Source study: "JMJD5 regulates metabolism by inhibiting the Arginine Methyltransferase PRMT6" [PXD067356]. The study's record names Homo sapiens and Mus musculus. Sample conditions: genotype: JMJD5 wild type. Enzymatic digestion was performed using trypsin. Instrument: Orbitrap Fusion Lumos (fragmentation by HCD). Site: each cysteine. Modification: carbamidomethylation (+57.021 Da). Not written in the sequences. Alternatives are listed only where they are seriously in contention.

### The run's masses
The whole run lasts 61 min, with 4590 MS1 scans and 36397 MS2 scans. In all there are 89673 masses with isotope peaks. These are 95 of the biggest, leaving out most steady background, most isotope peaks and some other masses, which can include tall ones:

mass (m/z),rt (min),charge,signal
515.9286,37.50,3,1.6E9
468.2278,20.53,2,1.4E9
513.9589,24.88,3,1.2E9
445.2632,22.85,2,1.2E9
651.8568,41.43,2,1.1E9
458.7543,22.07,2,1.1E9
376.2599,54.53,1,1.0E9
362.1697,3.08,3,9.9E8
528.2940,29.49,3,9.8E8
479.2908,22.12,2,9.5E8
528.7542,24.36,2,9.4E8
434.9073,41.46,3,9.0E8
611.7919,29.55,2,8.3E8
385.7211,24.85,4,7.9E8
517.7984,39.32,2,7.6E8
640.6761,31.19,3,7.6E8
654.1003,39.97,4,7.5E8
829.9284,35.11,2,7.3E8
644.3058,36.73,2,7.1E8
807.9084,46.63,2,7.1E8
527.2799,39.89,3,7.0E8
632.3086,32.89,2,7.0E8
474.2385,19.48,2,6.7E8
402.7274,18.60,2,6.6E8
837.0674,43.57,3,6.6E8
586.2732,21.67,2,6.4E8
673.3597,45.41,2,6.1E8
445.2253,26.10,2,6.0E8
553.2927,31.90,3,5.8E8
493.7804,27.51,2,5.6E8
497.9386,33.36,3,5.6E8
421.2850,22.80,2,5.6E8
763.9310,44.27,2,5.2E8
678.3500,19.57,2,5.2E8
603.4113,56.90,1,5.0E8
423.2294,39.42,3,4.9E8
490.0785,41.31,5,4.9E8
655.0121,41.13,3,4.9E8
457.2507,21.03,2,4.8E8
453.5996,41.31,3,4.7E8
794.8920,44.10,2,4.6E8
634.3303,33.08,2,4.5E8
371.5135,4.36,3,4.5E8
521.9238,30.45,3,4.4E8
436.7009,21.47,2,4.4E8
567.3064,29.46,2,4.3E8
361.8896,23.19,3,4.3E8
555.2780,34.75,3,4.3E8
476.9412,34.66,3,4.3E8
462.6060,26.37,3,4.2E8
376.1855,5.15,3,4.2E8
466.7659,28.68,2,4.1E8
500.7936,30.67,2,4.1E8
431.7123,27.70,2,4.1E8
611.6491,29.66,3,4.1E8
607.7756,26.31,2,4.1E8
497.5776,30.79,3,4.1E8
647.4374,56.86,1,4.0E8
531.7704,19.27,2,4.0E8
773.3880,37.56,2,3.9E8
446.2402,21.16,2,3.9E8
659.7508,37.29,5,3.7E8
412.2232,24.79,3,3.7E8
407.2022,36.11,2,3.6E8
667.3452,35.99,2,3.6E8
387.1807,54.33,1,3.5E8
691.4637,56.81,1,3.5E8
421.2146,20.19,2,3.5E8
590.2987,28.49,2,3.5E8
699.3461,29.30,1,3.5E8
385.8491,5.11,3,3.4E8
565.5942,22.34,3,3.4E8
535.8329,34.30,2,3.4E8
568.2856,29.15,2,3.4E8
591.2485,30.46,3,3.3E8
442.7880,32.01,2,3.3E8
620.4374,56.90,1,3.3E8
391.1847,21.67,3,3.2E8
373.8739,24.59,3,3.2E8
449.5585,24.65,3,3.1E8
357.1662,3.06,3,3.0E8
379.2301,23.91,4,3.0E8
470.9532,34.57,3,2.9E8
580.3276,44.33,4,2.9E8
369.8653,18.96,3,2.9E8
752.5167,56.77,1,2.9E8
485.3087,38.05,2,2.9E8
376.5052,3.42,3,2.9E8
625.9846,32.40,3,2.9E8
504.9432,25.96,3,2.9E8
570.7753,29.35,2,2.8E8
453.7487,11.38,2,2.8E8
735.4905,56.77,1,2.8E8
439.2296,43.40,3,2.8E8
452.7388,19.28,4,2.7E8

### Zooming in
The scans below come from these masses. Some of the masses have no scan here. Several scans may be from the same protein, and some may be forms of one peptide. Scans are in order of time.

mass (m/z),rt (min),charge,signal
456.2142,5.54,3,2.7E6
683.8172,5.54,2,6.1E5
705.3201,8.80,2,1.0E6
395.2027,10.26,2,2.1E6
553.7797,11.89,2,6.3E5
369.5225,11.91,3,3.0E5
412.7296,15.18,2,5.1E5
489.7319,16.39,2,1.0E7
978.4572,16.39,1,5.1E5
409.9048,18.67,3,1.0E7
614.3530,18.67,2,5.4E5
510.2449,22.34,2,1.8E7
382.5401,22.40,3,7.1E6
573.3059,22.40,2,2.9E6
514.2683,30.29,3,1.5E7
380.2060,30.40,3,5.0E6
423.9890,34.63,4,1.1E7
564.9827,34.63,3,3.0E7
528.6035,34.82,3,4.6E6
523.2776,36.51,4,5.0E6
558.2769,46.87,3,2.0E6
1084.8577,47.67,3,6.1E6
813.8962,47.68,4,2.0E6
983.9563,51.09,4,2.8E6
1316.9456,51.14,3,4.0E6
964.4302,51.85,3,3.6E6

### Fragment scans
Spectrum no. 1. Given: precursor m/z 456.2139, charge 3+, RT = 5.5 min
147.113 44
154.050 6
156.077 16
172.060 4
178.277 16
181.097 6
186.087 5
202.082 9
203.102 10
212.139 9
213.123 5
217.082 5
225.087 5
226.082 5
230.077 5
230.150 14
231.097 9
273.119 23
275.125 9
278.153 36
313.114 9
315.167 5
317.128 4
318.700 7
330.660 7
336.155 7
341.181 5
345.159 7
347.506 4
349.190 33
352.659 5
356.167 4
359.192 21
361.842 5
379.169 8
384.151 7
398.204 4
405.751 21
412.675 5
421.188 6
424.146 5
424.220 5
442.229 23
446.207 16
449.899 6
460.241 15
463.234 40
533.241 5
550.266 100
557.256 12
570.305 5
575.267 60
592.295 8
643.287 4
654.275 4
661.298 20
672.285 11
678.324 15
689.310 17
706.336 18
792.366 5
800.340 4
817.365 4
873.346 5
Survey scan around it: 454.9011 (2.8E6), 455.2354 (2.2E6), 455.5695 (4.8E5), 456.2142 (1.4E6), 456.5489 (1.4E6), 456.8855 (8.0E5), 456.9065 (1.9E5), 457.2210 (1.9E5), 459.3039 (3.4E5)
Call: KTETDNQSNAMK (99%)
Source protein: Terminal uridylyltransferase 4 (TUT4, Q5TAX3)
Peak identities:
| m/z | ion |
|---|---|
| 147.113 | y1 |
| 186.087 | internal-NA |
| 202.082 | internal-SN |
| 203.102 | internal-TE-CO |
| 212.139 | b2-H2O |
| 213.123 | b2-NH3 |
| 217.082 | internal-TD |
| 230.077 | internal-DN |
| 230.150 | b2 |
| 231.097 | internal-TE |
| 273.119 | internal-SNA |
| 278.153 | y2 |
| 317.128 | internal-NAM |
| 330.660 | y6-H2O(2+) |
| 336.155 | b6-H2O(2+) |
| 341.181 | b3-H2O |
| 345.159 | b6(2+) |
| 349.190 | y3 |
| 359.192 | b3 |
| 442.229 | b4-H2O |
| 446.207 | y4-NH3 |
| 460.241 | b4 |
| 463.234 | y4 |
| 533.241 | y5-NH3 |
| 550.266 | y5 |
| 557.256 | b5-H2O |
| 575.267 | b5 |
| 661.298 | y6-NH3 |
| 672.285 | b6-NH3 |
| 678.324 | y6 |
| 689.310 | b6 |
| 792.366 | y7 |
| 800.340 | b7-NH3 |
| 817.365 | b7 |

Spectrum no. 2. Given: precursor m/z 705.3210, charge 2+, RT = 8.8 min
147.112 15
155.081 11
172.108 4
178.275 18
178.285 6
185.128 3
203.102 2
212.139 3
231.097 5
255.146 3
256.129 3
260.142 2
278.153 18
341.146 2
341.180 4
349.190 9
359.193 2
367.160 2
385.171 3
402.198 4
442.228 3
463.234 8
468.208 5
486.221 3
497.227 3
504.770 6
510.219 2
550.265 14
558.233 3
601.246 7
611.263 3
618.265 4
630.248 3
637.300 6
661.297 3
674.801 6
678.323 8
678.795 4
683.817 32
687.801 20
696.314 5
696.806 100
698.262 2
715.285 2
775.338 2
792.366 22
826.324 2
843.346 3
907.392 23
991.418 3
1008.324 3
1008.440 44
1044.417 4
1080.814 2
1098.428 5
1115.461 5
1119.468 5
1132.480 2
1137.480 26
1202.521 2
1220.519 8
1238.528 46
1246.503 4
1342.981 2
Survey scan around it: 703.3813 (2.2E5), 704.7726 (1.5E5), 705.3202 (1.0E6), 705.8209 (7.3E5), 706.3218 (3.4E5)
Against scan 1, this peptide measures about 43.01 Da heavier. Shared peaks include that scan's y1, y2, y3, y4, y5, y6 and y7. Shifted by that mass: that scan's b3 to 402.198.
Call: (carb)-KTETDNQSNAMK (90%)
Source protein: Terminal uridylyltransferase 4 (TUT4, Q5TAX3)
Peak identities:
| m/z | ion |
|---|---|
| 147.112 | y1 |
| 172.108 | b1 |
| 203.102 | internal-TE-CO |
| 231.097 | internal-TE |
| 255.146 | b2-H2O |
| 256.129 | b2-NH3 |
| 260.142 | y2-H2O |
| 278.153 | y2 |
| 349.190 | y3 |
| 385.171 | b3-NH3 |
| 402.198 | b3 |
| 463.234 | y4 |
| 486.221 | b4-NH3 |
| 550.265 | y5 |
| 558.233 | b10-NH3(2+) |
| 601.246 | b5-NH3 |
| 661.297 | y6-NH3 |
| 678.323 | y6 |
| 696.314 | precursor-H2O(2+) |
| 696.806 | precursor-NH3(2+) |
| 715.285 | b6-NH3 |
| 775.338 | y7-NH3 |
| 792.366 | y7 |
| 843.346 | b7-NH3 |
| 907.392 | y8 |
| 991.418 | y9-NH3 |
| 1008.440 | y9 |
| 1044.417 | b9-NH3 |
| 1115.461 | b10-NH3 |
| 1119.468 | y10-H2O |
| 1132.480 | b10 |
| 1137.480 | y10 |
| 1220.519 | y11-H2O |
| 1238.528 | y11 |
| 1246.503 | b11-NH3 |

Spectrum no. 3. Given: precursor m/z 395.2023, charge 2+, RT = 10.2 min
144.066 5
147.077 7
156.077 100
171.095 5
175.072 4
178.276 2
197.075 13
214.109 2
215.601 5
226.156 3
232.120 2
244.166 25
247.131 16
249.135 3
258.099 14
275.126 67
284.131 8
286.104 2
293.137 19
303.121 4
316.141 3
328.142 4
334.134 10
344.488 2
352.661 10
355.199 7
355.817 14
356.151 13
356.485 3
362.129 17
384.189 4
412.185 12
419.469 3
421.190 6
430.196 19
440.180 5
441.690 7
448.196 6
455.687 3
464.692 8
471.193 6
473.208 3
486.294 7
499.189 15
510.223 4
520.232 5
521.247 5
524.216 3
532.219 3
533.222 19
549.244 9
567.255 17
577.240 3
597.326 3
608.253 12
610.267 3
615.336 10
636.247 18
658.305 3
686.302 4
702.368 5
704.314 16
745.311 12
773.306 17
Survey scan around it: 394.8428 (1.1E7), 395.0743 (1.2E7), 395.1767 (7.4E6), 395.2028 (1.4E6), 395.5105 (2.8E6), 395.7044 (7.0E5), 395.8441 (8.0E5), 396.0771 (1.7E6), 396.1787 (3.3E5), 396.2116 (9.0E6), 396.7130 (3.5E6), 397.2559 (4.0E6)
Call: SSEIEPK (90%)
Source protein: Terminal uridylyltransferase 4 (TUT4, Q5TAX3)
Peak identities:
| m/z | ion |
|---|---|
| 147.077 | a2 |
| 175.072 | b2 |
| 226.156 | y2-H2O |
| 244.166 | y2 |
| 286.104 | b3-H2O |
| 355.199 | y3-H2O |
| 486.294 | y4 |
| 597.326 | y5-H2O |
| 615.336 | y5 |
| 702.368 | y6 |

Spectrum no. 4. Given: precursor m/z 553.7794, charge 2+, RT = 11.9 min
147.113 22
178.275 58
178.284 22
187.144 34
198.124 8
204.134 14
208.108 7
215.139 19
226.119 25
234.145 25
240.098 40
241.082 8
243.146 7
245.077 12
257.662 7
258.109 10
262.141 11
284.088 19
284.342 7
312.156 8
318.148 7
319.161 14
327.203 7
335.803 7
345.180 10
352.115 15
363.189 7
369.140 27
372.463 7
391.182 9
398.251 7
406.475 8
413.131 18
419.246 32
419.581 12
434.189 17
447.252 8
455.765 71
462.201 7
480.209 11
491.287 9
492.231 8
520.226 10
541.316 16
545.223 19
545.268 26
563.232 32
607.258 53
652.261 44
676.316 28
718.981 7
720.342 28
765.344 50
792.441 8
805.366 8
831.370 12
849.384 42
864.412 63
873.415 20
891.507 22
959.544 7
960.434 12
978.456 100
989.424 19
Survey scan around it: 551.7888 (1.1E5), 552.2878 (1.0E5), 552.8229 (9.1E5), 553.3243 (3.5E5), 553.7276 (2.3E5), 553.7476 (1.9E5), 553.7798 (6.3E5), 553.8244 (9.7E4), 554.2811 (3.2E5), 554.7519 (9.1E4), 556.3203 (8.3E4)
Call: KNVICEESK (99%)
Source protein: Terminal uridylyltransferase 4 (TUT4, Q5TAX3)
Peak identities:
| m/z | ion |
|---|---|
| 147.113 | y1 |
| 226.119 | b2-NH3 |
| 234.145 | y2 |
| 243.146 | b2 |
| 327.203 | internal-NVI |
| 345.180 | y3-H2O |
| 363.189 | y3 |
| 492.231 | y4 |
| 545.268 | precursor-NH3(2+) |
| 652.261 | y5 |
| 765.344 | y6 |
| 864.412 | y7 |
| 873.415 | b7 |
| 978.456 | y8 |

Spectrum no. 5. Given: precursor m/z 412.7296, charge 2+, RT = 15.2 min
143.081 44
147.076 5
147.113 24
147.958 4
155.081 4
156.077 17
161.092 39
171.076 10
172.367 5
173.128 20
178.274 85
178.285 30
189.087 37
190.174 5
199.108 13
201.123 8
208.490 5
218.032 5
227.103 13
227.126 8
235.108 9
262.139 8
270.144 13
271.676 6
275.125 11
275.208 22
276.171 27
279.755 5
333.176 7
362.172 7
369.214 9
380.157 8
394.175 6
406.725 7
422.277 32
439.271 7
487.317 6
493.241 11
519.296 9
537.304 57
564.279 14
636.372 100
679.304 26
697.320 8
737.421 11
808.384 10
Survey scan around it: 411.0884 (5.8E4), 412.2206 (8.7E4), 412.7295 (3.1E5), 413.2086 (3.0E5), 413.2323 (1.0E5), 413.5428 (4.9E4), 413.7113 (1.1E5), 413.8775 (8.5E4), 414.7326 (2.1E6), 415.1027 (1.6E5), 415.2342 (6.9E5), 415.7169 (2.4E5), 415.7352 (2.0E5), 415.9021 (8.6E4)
Call: STVDFKK (99%)
Source protein: Terminal uridylyltransferase 4 (TUT4, Q5TAX3) (or a close relative)
Peak identities:
| m/z | ion |
|---|---|
| 147.113 | y1 |
| 161.092 | a2 |
| 171.076 | b2-H2O |
| 173.128 | internal-TV-CO |
| 189.087 | b2 |
| 201.123 | internal-TV |
| 270.144 | b3-H2O |
| 275.208 | y2 |
| 276.171 | internal-FK |
| 362.172 | internal-VDF |
| 369.214 | y6(2+) |
| 422.277 | y3 |
| 519.296 | y4-H2O |
| 537.304 | y4 |
| 636.372 | y5 |
| 737.421 | y6 |

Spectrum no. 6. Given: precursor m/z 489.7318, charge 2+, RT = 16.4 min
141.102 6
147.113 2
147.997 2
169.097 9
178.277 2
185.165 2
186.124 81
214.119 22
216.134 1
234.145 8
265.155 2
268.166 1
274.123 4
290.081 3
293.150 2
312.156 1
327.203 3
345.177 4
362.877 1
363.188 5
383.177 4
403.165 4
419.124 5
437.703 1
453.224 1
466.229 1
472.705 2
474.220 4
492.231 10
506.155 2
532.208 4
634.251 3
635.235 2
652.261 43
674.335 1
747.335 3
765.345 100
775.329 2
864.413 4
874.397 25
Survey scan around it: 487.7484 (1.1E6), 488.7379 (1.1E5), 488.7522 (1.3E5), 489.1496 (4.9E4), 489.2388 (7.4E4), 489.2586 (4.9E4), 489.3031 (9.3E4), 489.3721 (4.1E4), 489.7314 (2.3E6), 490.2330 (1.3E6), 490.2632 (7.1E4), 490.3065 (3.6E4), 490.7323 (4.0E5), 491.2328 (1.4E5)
Relative to scan 4, the neutral mass is about 128.10 Da lighter. The peaks in common include scan 4's y1, y2, y3, y4, y5, y6 and y7.
Call: NVICEESK (99%)
Source protein: Terminal uridylyltransferase 4 (TUT4, Q5TAX3)
Peak identities:
| m/z | ion |
|---|---|
| 147.113 | y1 |
| 186.124 | a2 |
| 214.119 | b2 |
| 216.134 | y2-H2O |
| 234.145 | y2 |
| 274.123 | internal-IC |
| 290.081 | internal-CE |
| 327.203 | b3 |
| 345.177 | y3-H2O |
| 363.188 | y3 |
| 383.177 | y6(2+) |
| 403.165 | internal-ICE |
| 419.124 | internal-CEE |
| 474.220 | y4-H2O |
| 492.231 | y4 |
| 506.155 | internal-CEES |
| 532.208 | internal-ICEE |
| 634.251 | y5-H2O |
| 635.235 | y5-NH3 |
| 652.261 | y5 |
| 747.335 | y6-H2O |
| 765.345 | y6 |
| 864.413 | y7 |

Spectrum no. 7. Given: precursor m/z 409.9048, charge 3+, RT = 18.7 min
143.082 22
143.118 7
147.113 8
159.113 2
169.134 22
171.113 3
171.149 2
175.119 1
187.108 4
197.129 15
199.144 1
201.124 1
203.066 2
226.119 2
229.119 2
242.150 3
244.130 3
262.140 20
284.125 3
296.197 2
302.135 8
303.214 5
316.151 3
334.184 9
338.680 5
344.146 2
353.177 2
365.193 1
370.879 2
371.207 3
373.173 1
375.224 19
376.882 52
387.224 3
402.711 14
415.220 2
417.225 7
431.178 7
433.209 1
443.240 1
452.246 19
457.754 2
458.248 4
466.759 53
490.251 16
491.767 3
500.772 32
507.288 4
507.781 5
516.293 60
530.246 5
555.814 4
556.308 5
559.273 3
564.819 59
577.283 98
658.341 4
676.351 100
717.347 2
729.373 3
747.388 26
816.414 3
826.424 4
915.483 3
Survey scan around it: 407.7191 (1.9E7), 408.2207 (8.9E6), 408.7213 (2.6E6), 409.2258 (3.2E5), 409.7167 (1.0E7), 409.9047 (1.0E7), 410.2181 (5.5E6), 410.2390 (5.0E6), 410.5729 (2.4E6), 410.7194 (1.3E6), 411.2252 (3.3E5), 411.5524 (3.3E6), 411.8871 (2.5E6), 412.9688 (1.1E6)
Call: VPVVVCRDRK (99%)
Source protein: Terminal uridylyltransferase 4 (TUT4, Q5TAX3)
Peak identities:
| m/z | ion |
|---|---|
| 147.113 | y1 |
| 169.134 | a2 |
| 197.129 | b2 |
| 296.197 | b3 |
| 303.214 | y2 |
| 376.882 | y9(3+) |
| 417.225 | y6(2+) |
| 457.754 | y7-H2O(2+) |
| 458.248 | y7-NH3(2+) |
| 466.759 | y7(2+) |
| 507.288 | y8-H2O(2+) |
| 507.781 | y8-NH3(2+) |
| 516.293 | y8(2+) |
| 555.814 | y9-H2O(2+) |
| 556.308 | y9-NH3(2+) |
| 564.819 | y9(2+) |
| 717.347 | y5-NH3 |
| 816.414 | y6-NH3 |
| 915.483 | y7-NH3 |
Another precursor seems to contribute: AAVSDLDK (2+), giving b2 143.082, b3 242.150, y2 262.140, y3 375.224, y4 490.251, y5 577.283, y6 676.351, y7 747.388

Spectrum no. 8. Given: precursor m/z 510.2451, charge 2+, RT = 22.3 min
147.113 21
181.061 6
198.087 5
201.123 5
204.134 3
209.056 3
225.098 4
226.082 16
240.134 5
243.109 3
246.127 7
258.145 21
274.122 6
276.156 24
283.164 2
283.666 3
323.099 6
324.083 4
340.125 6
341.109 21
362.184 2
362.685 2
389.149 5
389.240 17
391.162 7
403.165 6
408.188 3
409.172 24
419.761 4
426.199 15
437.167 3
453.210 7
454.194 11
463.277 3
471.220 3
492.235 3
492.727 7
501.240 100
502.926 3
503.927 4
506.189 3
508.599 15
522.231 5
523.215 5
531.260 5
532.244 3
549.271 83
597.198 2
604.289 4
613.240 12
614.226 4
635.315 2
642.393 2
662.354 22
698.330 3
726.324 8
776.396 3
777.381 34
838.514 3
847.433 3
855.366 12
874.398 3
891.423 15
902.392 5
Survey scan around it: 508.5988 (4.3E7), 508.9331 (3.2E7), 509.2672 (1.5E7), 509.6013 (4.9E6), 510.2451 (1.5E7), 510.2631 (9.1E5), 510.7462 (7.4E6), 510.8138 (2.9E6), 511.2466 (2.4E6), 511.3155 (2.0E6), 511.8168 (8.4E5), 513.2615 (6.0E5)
Call: QNDICIEK (99%)
Source protein: Terminal uridylyltransferase 4 (TUT4, Q5TAX3)
Peak identities:
| m/z | ion |
|---|---|
| 147.113 | y1 |
| 225.098 | b2-H2O |
| 226.082 | b2-NH3 |
| 243.109 | b2 |
| 246.127 | internal-IC-CO |
| 258.145 | y2-H2O |
| 274.122 | internal-IC |
| 276.156 | y2 |
| 340.125 | b3-H2O |
| 341.109 | b3-NH3 |
| 389.149 | internal-DIC |
| 389.240 | y3 |
| 403.165 | internal-CIE |
| 453.210 | b4-H2O |
| 454.194 | b4-NH3 |
| 471.220 | b4 |
| 501.240 | precursor-H2O(2+) |
| 531.260 | y4-H2O |
| 532.244 | y4-NH3 |
| 549.271 | y4 |
| 613.240 | b5-H2O |
| 614.226 | b5-NH3 |
| 662.354 | y5 |
| 726.324 | b6-H2O |
| 777.381 | y6 |
| 855.366 | b7-H2O |
| 874.398 | y7-NH3 |
| 891.423 | y7 |

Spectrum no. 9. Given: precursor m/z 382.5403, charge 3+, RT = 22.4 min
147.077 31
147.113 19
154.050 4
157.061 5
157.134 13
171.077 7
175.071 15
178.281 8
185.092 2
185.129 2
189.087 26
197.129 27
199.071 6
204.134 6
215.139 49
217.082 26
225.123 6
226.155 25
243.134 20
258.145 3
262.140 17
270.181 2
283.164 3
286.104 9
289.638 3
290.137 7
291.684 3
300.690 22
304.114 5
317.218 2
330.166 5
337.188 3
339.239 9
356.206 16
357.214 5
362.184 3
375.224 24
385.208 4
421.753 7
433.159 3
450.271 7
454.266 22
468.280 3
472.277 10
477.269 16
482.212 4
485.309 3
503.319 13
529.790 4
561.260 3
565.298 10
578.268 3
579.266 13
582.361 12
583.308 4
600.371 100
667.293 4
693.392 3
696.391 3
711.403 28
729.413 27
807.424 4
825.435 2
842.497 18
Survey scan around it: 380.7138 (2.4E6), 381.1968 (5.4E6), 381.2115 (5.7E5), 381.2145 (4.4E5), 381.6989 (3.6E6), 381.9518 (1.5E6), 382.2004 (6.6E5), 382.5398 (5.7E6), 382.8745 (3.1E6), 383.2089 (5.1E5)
Against scan 3, this peptide measures about 356.21 Da heavier. Shared peaks include that scan's b2. Shifted by that mass: that scan's y2 to 600.371 (y5 here), y4 to 842.497 (y7 here).
Call: SSEIEPKLDK (99%)
Source protein: Terminal uridylyltransferase 4 (TUT4, Q5TAX3)
Peak identities:
| m/z | ion |
|---|---|
| 147.077 | a2 |
| 147.113 | y1 |
| 157.061 | b2-H2O |
| 175.071 | b2 |
| 189.087 | internal-SE-CO |
| 199.071 | internal-SE-H2O |
| 215.139 | internal-EI-CO |
| 217.082 | internal-SE |
| 225.123 | internal-EI-H2O |
| 226.155 | internal-PK |
| 243.134 | internal-EI |
| 262.140 | y2 |
| 286.104 | b3-H2O |
| 291.684 | y5-H2O(2+) |
| 300.690 | y5(2+) |
| 304.114 | b3 |
| 330.166 | internal-SEI |
| 339.239 | internal-PKL |
| 356.206 | y6-H2O(2+) |
| 357.214 | y3-H2O |
| 375.224 | y3 |
| 421.753 | y7(2+) |
| 454.266 | internal-PKLD |
| 468.280 | internal-IEPK |
| 477.269 | y8-H2O(2+) |
| 485.309 | y4-H2O |
| 503.319 | y4 |
| 529.790 | y9(2+) |
| 582.361 | y5-H2O |
| 600.371 | y5 |
| 711.403 | y6-H2O |
| 729.413 | y6 |
| 842.497 | y7 |

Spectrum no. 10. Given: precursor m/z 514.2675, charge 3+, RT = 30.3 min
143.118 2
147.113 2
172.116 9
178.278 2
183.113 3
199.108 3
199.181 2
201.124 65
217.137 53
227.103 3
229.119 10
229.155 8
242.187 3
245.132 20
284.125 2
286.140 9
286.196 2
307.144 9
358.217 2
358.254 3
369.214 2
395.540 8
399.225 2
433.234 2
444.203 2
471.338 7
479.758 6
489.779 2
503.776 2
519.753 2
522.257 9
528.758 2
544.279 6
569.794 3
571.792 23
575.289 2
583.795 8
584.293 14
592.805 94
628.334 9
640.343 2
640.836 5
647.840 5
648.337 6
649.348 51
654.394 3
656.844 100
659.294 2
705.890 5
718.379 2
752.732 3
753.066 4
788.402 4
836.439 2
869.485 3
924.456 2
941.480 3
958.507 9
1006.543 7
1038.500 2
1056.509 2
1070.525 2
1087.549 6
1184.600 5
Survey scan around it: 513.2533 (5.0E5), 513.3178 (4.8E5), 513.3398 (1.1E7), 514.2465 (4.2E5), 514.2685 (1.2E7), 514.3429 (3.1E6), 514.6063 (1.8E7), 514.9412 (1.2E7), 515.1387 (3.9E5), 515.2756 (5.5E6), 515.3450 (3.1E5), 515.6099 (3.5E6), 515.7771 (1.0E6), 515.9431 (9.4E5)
Call: DLGLVLRDQSHCK (99%)
Source protein: Terminal uridylyltransferase 4 (TUT4, Q5TAX3)
Peak identities:
| m/z | ion |
|---|---|
| 147.113 | y1 |
| 201.124 | a2 |
| 229.119 | b2 |
| 286.140 | b3 |
| 307.144 | y2 |
| 399.225 | b4 |
| 444.203 | y3 |
| 522.257 | y8(2+) |
| 571.792 | y9(2+) |
| 628.334 | y10(2+) |
| 647.840 | y11-H2O(2+) |
| 648.337 | y11-NH3(2+) |
| 656.844 | y11(2+) |
| 659.294 | y5 |
Another precursor seems to contribute: MILPEGIQRENNK (3+), giving b2 245.132, b3 358.217, y6 788.402, y8 958.507, y9 1087.549, y10 1184.600

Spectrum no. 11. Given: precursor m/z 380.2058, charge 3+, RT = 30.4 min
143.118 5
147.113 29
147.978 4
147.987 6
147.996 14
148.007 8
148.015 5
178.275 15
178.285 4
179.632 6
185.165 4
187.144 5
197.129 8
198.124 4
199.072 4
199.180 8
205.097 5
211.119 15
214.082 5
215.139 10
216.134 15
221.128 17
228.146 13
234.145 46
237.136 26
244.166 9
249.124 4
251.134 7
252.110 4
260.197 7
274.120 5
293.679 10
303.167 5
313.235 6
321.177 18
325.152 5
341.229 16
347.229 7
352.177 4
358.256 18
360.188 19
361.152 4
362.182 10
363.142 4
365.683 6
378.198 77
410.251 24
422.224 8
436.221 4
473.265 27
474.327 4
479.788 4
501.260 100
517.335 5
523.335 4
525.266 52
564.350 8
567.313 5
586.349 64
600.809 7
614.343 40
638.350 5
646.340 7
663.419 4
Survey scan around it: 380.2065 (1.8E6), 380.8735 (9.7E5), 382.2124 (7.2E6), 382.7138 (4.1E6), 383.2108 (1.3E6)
Call: ARLCLFGSSK (99%)
Source protein: Terminal uridylyltransferase 4 (TUT4, Q5TAX3)
Peak identities:
| m/z | ion |
|---|---|
| 147.113 | y1 |
| 205.097 | internal-FG |
| 211.119 | b2-NH3 |
| 216.134 | y2-H2O |
| 228.146 | b2 |
| 234.145 | y2 |
| 251.134 | b4(2+) |
| 274.120 | internal-LC |
| 303.167 | y3-H2O |
| 313.235 | a3 |
| 321.177 | y3 |
| 341.229 | b3 |
| 360.188 | y4-H2O |
| 378.198 | y4 |
| 473.265 | a4 |
| 501.260 | b4 |
| 525.266 | y5 |
| 586.349 | a5 |
| 614.343 | b5 |
| 638.350 | y6 |

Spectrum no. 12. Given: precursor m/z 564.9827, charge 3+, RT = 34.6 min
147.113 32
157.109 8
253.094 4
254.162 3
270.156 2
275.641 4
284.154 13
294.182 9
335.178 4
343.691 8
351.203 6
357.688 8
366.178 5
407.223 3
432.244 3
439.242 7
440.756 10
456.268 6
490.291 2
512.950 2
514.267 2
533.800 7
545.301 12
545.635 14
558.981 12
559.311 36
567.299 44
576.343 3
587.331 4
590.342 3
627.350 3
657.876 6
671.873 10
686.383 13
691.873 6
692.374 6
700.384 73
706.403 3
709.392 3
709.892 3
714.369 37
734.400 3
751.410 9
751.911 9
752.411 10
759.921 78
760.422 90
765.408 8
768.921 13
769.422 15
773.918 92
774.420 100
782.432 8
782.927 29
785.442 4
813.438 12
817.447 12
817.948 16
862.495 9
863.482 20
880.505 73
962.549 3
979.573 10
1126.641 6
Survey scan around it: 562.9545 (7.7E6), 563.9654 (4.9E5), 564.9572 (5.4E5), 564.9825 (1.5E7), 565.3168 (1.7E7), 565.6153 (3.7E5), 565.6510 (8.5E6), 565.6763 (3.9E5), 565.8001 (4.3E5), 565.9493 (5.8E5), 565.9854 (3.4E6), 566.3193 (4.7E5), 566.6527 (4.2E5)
Call: RPANQFVPRLYGFK (99%)
Source protein: Casein kinase II subunit beta (CSNK2B, P67870)
Peak identities:
| m/z | ion |
|---|---|
| 147.113 | y1 |
| 254.162 | b2 |
| 275.641 | b5-NH3(2+) |
| 284.154 | b5(2+) |
| 294.182 | y2 |
| 351.203 | y3 |
| 357.688 | b6(2+) |
| 407.223 | b7(2+) |
| 432.244 | y7-NH3(2+) |
| 439.242 | b4 |
| 440.756 | y7(2+) |
| 490.291 | y8(2+) |
| 512.950 | y13(3+) |
| 514.267 | y4 |
| 533.800 | b9(2+) |
| 558.981 | precursor-H2O(3+) |
| 559.311 | precursor-NH3(3+) |
| 567.299 | b5 |
| 587.331 | internal-PRLYG |
| 590.342 | b10(2+) |
| 627.350 | y5 |
| 671.873 | b11(2+) |
| 691.873 | b12-NH3(2+) |
| 692.374 | b12-NH3(2+)+i |
| 700.384 | b12(2+) |
| 714.369 | b6 |
| 734.400 | internal-PRLYGF |
| 765.408 | b13-NH3(2+) |
| 768.921 | y13(2+) |
| 769.422 | y13(2+)+i |
| 773.918 | b13(2+) |
| 774.420 | b13(2+)+i |
| 785.442 | a7 |
| 813.438 | b7 |
| 863.482 | y7-NH3 |
| 880.505 | y7 |
| 962.549 | y8-NH3 |
| 979.573 | y8 |
| 1126.641 | y9 |

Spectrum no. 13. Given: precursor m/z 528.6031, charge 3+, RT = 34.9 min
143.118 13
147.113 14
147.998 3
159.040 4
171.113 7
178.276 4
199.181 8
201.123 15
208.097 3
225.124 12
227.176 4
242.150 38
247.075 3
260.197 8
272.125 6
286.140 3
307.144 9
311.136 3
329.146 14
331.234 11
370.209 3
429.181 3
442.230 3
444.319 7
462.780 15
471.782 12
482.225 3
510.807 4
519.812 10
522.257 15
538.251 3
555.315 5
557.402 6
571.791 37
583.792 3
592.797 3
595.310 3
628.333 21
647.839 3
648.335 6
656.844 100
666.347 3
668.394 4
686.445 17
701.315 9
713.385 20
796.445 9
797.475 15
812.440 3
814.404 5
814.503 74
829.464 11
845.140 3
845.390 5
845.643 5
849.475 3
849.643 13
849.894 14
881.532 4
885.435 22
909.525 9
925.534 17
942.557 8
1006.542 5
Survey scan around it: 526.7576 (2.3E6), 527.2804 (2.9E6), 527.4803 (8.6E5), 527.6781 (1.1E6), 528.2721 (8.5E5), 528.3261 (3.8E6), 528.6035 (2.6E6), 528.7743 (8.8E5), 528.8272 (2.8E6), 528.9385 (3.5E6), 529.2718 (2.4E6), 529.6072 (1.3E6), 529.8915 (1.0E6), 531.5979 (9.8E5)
Compared with scan 10, this peptide measures about 43.01 Da heavier. Recurring here: scan 10's y1, y2, y8(2+), y9(2+), y10(2+) and y11(2+). Shifted by that mass: scan 10's b2 to 272.125, b3 to 329.146, b4 to 442.230.
Call: (carb)-DLGLVLRDQSHCK (85%)
Source protein: Terminal uridylyltransferase 4 (TUT4, Q5TAX3)
Peak identities:
| m/z | ion |
|---|---|
| 147.113 | y1 |
| 159.040 | b1 |
| 272.125 | b2 |
| 307.144 | y2 |
| 311.136 | b3-H2O |
| 329.146 | b3 |
| 442.230 | b4 |
| 522.257 | y8(2+) |
| 571.791 | y9(2+) |
| 628.333 | y10(2+) |
| 647.839 | y11-H2O(2+) |
| 648.335 | y11-NH3(2+) |
| 656.844 | y11(2+) |
| 713.385 | y12(2+) |

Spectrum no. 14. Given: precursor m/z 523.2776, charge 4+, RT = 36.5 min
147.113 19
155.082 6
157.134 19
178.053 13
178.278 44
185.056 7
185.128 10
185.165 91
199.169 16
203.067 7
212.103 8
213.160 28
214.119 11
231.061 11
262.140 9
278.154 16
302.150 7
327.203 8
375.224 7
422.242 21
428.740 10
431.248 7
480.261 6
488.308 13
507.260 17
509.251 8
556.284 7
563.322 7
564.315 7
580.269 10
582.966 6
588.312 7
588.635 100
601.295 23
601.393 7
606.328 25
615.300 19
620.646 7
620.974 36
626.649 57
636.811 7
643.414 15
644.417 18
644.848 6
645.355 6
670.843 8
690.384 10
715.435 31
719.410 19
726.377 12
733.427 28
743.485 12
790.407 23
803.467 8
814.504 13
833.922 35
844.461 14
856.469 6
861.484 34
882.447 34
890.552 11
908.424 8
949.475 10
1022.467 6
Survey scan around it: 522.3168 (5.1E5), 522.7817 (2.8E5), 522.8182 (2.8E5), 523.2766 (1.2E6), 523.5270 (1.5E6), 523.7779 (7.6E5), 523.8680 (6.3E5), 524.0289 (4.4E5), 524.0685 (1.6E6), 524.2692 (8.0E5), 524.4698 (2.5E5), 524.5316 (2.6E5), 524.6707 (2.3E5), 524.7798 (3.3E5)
Call: LVNPSQYRFEHLVTQMK (99%)
Source protein: GTP-binding protein 2 (GTPBP2, Q9BX10)
Peak identities:
| m/z | ion |
|---|---|
| 147.113 | y1 |
| 185.165 | a2 |
| 212.103 | internal-NP |
| 213.160 | b2 |
| 214.119 | internal-VN |
| 278.154 | y2 |
| 327.203 | b3 |
| 428.740 | y7(2+) |
| 507.260 | y4 |
| 556.284 | y13(3+) |
| 588.312 | y5-H2O |
| 588.635 | y14(3+) |
| 606.328 | y5 |
| 626.649 | y15(3+) |
| 644.848 | y10(2+) |
| 645.355 | y10(2+)+i |
| 719.410 | y6 |
| 726.377 | y11(2+) |
| 790.407 | y12(2+) |
| 833.922 | y13(2+) |
| 856.469 | y7 |
| 882.447 | y14(2+) |
Another precursor seems to contribute: DDVNILLDK (2+), giving b2 231.061, y2 262.140, y3 375.224, y4 488.308, y5 601.393, y6 715.435, y7 814.504

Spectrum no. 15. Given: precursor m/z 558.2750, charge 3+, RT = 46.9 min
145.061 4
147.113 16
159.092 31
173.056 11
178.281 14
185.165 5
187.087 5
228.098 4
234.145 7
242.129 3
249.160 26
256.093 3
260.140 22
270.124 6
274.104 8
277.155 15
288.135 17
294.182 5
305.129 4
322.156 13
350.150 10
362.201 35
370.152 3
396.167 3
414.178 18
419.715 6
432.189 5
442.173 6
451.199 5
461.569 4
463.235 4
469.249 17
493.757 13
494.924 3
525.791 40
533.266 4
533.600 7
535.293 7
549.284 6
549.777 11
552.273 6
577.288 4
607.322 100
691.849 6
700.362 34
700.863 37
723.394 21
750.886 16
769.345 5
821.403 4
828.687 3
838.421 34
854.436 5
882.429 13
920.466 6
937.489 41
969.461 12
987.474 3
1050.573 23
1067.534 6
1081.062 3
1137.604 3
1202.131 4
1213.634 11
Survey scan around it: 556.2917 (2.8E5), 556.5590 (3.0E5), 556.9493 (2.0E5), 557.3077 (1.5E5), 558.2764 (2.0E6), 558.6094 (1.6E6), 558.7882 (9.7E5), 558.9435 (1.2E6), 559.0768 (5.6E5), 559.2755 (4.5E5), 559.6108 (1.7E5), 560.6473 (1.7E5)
Call: GDTWYLVDSRWFK (99%)
Source protein: Ubiquitin carboxyl-terminal hydrolase 15 (USP15, Q9Y4E8)
Peak identities:
| m/z | ion |
|---|---|
| 145.061 | a2 |
| 147.113 | y1 |
| 159.092 | imm. W |
| 173.056 | b2 |
| 256.093 | b3-H2O |
| 260.140 | internal-TW-CO |
| 270.124 | internal-TW-H2O |
| 274.104 | b3 |
| 277.155 | y2-NH3 |
| 288.135 | internal-TW |
| 294.182 | y2 |
| 322.156 | internal-WY-CO |
| 350.150 | internal-WY |
| 362.201 | y5(2+) |
| 419.715 | y6(2+) |
| 442.173 | b4-H2O |
| 451.199 | internal-TWY |
| 463.235 | y3-NH3 |
| 469.249 | y7(2+) |
| 525.791 | y8(2+) |
| 552.273 | precursor-H2O(3+) |
| 577.288 | internal-SRWF |
| 607.322 | y9(2+) |
| 691.849 | y10-NH3(2+) |
| 700.362 | y10(2+) |
| 700.863 | y10(2+)+i |
| 723.394 | y5 |
| 750.886 | y11(2+) |
| 838.421 | y6 |
| 920.466 | y7-NH3 |
| 937.489 | y7 |
| 1050.573 | y8 |
| 1213.634 | y9 |

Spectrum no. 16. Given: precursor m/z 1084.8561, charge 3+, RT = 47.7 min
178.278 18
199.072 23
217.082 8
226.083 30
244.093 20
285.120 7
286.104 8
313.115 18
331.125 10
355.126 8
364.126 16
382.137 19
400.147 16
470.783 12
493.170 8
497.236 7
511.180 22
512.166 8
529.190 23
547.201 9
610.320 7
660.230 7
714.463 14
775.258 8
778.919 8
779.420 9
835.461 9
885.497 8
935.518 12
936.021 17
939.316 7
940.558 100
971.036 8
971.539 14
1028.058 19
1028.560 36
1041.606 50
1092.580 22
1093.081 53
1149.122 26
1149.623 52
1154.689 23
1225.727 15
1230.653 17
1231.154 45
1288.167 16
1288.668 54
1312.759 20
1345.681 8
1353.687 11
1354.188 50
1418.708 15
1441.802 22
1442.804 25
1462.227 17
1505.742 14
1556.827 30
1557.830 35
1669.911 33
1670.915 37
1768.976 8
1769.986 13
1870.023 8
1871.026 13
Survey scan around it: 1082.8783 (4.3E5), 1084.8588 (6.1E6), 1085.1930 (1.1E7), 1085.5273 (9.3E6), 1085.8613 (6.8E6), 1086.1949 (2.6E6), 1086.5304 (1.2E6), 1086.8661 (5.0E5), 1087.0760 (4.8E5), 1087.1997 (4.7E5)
Call: ENSSEMDYLENATVIDESALTPEQRLGLK (99%)
Source protein: Terminal uridylyltransferase 4 (TUT4, Q5TAX3)
Peak identities:
| m/z | ion |
|---|---|
| 199.072 | internal-SE-H2O |
| 217.082 | internal-SE |
| 226.083 | b2-H2O |
| 244.093 | b2 |
| 313.115 | b3-H2O |
| 331.125 | b3 |
| 400.147 | b4-H2O |
| 470.783 | y8(2+) |
| 529.190 | b5-H2O |
| 547.201 | b5 |
| 660.230 | b6-H2O |
| 714.463 | y6 |
| 775.258 | b7-H2O |
| 778.919 | y14(2+) |
| 779.420 | y14(2+)+i |
| 835.461 | y15(2+) |
| 935.518 | y17(2+) |
| 936.021 | y17(2+)+i |
| 940.558 | y8 |
| 971.036 | y18(2+) |
| 971.539 | y18(2+)+i |
| 1028.058 | y19(2+) |
| 1028.560 | y19(2+)+i |
| 1041.606 | y9 |
| 1092.580 | y20(2+) |
| 1093.081 | y20(2+)+i |
| 1149.122 | y21(2+) |
| 1149.623 | y21(2+)+i |
| 1154.689 | y10 |
| 1225.727 | y11 |
| 1230.653 | y22(2+) |
| 1231.154 | y22(2+)+i |
| 1288.167 | y23(2+) |
| 1312.759 | y12 |
| 1353.687 | y24(2+) |
| 1441.802 | y13 |
| 1442.804 | y13+i |
| 1556.827 | y14 |
| 1557.830 | y14+i |
| 1669.911 | y15 |
| 1670.915 | y15+i |
| 1768.976 | y16 |
| 1769.986 | y16+i |
| 1870.023 | y17 |
| 1871.026 | y17+i |

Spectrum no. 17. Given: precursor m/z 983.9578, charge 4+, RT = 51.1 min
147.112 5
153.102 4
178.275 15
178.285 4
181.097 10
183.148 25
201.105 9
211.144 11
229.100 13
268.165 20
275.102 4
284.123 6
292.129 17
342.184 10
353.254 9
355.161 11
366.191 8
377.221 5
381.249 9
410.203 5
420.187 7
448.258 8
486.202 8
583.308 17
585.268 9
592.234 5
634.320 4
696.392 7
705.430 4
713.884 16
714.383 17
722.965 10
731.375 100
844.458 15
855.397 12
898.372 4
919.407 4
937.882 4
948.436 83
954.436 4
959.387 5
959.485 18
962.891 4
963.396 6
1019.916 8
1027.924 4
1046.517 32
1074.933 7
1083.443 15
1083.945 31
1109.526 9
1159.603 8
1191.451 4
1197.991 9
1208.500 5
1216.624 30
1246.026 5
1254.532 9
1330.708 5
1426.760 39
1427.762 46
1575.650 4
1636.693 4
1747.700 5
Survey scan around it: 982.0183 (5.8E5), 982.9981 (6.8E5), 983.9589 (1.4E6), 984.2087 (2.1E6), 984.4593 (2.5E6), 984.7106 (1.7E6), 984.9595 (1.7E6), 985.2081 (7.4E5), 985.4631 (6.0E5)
Call: YQQGDFGYCPRVYCENQPMLPIGLSDIPGEAMVK (90%)
Source protein: Casein kinase II subunit beta (CSNK2B, P67870)
Peak identities:
| m/z | ion |
|---|---|
| 147.112 | y1 |
| 183.148 | internal-LP-CO |
| 201.105 | internal-PM-CO |
| 211.144 | internal-LP |
| 229.100 | internal-PM |
| 268.165 | internal-PIG |
| 275.102 | b2-NH3 |
| 284.123 | internal-PGE |
| 292.129 | b2 |
| 342.184 | internal-PML |
| 355.161 | internal-PGEA |
| 366.191 | y7(2+) |
| 377.221 | y3 |
| 381.249 | internal-LPIG |
| 420.187 | b3 |
| 448.258 | y4 |
| 486.202 | internal-PGEAM |
| 583.308 | internal-PIGLSD |
| 585.268 | internal-PGEAMV |
| 592.234 | b5 |
| 634.320 | y6 |
| 713.884 | y14(2+) |
| 714.383 | y14(2+)+i |
| 731.375 | y7 |
| 844.458 | y8 |
| 959.387 | b8 |
| 959.485 | y9 |
| 1046.517 | y10 |
| 1074.933 | b17-NH3(2+) |
| 1083.443 | b17(2+) |
| 1083.945 | b17(2+)+i |
| 1159.603 | y11 |
| 1216.624 | y12 |
| 1426.760 | y14 |
| 1427.762 | y14+i |

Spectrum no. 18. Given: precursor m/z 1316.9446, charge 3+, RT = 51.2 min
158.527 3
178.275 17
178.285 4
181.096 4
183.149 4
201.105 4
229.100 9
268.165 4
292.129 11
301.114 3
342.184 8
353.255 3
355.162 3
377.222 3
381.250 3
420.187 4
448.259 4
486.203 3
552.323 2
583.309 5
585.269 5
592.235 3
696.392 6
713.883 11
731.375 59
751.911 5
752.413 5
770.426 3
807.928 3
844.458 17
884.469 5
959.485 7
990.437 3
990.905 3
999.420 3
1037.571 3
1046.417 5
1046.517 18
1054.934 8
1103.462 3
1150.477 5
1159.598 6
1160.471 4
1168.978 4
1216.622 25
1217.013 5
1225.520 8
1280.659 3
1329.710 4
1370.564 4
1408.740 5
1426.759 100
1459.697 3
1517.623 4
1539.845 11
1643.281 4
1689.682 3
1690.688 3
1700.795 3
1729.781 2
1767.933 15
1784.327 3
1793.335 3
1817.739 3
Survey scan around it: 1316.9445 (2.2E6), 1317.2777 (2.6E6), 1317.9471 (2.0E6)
Relative to scan 17, the neutral mass is about 16.01 Da heavier. Shared peaks include that scan's y7, y8, y9, y10, y11, y12, y14 and y14(2+).
Call: YQQGDFGYCP(ox)RVYCENQPMLPIGLSDIPGEAMVK (60%); YQQGDFGYCPRVYCENQPM(ox)LPIGLSDIPGEAMVK (30%)
These differ only in where the modification sits.
Source protein: Casein kinase II subunit beta (CSNK2B, P67870)
Peak identities (best match):
| m/z | ion |
|---|---|
| 201.105 | internal-PM-CO |
| 229.100 | internal-PM |
| 268.165 | internal-PIG |
| 292.129 | b2 |
| 301.114 | internal-QGD |
| 342.184 | internal-PML |
| 355.162 | internal-PGEA |
| 377.222 | y3 |
| 381.250 | internal-LPIG |
| 420.187 | b3 |
| 448.259 | y4 |
| 486.203 | internal-PGEAM |
| 552.323 | internal-PMLPI |
| 583.309 | internal-PIGLSD |
| 585.269 | internal-PGEAMV |
| 592.235 | b5 |
| 713.883 | y14(2+) |
| 731.375 | y7 |
| 770.426 | y15(2+) |
| 844.458 | y8 |
| 884.469 | y17(2+) |
| 959.485 | y9 |
| 1046.517 | y10 |
| 1159.598 | y11 |
| 1216.622 | y12 |
| 1329.710 | y13 |
| 1370.564 | b11-H2O |
| 1408.740 | y14-H2O |
| 1426.759 | y14 |
| 1539.845 | y15 |
| 1767.933 | y17 |

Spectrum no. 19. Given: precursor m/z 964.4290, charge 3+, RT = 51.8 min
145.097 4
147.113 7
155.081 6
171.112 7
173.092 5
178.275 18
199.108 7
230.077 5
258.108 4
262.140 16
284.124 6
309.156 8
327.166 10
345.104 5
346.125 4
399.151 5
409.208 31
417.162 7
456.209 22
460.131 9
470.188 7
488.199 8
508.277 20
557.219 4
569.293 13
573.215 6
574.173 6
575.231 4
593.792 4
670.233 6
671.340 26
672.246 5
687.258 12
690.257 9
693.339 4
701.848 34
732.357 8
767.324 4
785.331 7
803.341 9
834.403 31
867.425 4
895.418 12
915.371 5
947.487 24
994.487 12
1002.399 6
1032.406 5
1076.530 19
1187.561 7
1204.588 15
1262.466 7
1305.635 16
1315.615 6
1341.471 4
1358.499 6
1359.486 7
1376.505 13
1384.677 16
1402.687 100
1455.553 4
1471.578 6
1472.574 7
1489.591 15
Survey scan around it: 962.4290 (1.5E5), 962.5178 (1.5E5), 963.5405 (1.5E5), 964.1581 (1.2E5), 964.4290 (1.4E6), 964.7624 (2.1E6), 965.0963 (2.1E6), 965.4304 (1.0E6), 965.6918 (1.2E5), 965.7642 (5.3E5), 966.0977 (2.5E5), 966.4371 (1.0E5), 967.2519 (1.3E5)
Call: ATEDASDLNDDDNLPTQELYYVFDK (99%)
Source protein: Terminal uridylyltransferase 4 (TUT4, Q5TAX3)
Peak identities:
| m/z | ion |
|---|---|
| 145.097 | a2 |
| 147.113 | y1 |
| 155.081 | b2-H2O |
| 171.112 | internal-PT-CO |
| 173.092 | b2 |
| 199.108 | internal-PT |
| 230.077 | internal-ND |
| 258.108 | internal-QE |
| 262.140 | y2 |
| 284.124 | b3-H2O |
| 327.166 | y5-H2O(2+) |
| 345.104 | internal-NDD |
| 346.125 | internal-TED |
| 399.151 | b4-H2O |
| 409.208 | y3 |
| 417.162 | b4 |
| 456.209 | internal-PTQE |
| 460.131 | internal-NDDD |
| 470.188 | b5-H2O |
| 488.199 | b5 |
| 508.277 | y4 |
| 557.219 | b6-H2O |
| 569.293 | internal-PTQEL |
| 575.231 | b6 |
| 593.792 | y9-H2O(2+) |
| 671.340 | y5 |
| 672.246 | b7-H2O |
| 690.257 | b7 |
| 693.339 | y11-NH3(2+) |
| 701.848 | y11(2+) |
| 732.357 | internal-PTQELY |
| 785.331 | b8-H2O |
| 803.341 | b8 |
| 834.403 | y6 |
| 947.487 | y7 |
| 1032.406 | b10 |
| 1076.530 | y8 |
| 1187.561 | y9-NH3 |
| 1204.588 | y9 |
| 1262.466 | b12 |
| 1305.635 | y10 |
| 1358.499 | b13-H2O |
| 1359.486 | b13-NH3 |
| 1376.505 | b13 |
| 1384.677 | y11-H2O |
| 1402.687 | y11 |
| 1471.578 | b14-H2O |
| 1472.574 | b14-NH3 |
| 1489.591 | b14 |

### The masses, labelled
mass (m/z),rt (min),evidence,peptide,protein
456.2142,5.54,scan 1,KTETDNQSNAMK,TUT4
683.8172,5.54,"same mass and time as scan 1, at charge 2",KTETDNQSNAMK,TUT4
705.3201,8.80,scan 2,(carb)-KTETDNQSNAMK,TUT4
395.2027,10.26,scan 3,SSEIEPK,TUT4
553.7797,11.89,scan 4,KNVICEESK,TUT4
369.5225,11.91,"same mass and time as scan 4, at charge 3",KNVICEESK,TUT4
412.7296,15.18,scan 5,STVDFKK,TUT4 (or a close relative)
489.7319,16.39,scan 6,NVICEESK,TUT4
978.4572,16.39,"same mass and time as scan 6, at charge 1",NVICEESK,TUT4
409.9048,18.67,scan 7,VPVVVCRDRK,TUT4
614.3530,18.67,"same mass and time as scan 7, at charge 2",VPVVVCRDRK,TUT4
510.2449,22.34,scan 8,QNDICIEK,TUT4
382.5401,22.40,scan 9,SSEIEPKLDK,TUT4
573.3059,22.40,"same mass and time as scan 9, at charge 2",SSEIEPKLDK,TUT4
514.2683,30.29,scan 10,DLGLVLRDQSHCK,TUT4
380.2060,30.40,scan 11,ARLCLFGSSK,TUT4
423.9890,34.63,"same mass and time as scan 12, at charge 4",RPANQFVPRLYGFK,CSNK2B
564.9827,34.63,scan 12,RPANQFVPRLYGFK,CSNK2B
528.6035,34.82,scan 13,(carb)-DLGLVLRDQSHCK,TUT4
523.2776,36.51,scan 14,LVNPSQYRFEHLVTQMK,GTPBP2
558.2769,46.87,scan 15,GDTWYLVDSRWFK,USP15
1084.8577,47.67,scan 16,ENSSEMDYLENATVIDESALTPEQRLGLK,TUT4
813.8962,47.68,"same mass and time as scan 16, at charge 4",ENSSEMDYLENATVIDESALTPEQRLGLK,TUT4
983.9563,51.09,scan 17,YQQGDFGYCPRVYCENQPMLPIGLSDIPGEAMVK,CSNK2B
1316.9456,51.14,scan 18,YQQGDFGYCP(ox)RVYCENQPMLPIGLSDIPGEAMVK (site uncertain),CSNK2B
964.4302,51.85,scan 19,ATEDASDLNDDDNLPTQELYYVFDK,TUT4

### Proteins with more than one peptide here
- Scans 1, 2, 3, 4, 5, 6, 7, 8, 9, 10, 11, 13, 16 and 19: 12 peptides of Terminal uridylyltransferase 4 (TUT4, Q5TAX3). These scans cover residues 16-24, 60-67, 85-97, 250-278, 453-462, 600-611, 718-724, 805-814, 878-902 and 991-1000 of its 1644 residues. 1 of the peptides could also come from a close relative.
- Scans 12, 17 and 18: 2 peptides of Casein kinase II subunit beta (CSNK2B, P67870). These scans cover residues 101-134 and 178-191 of its 215 residues.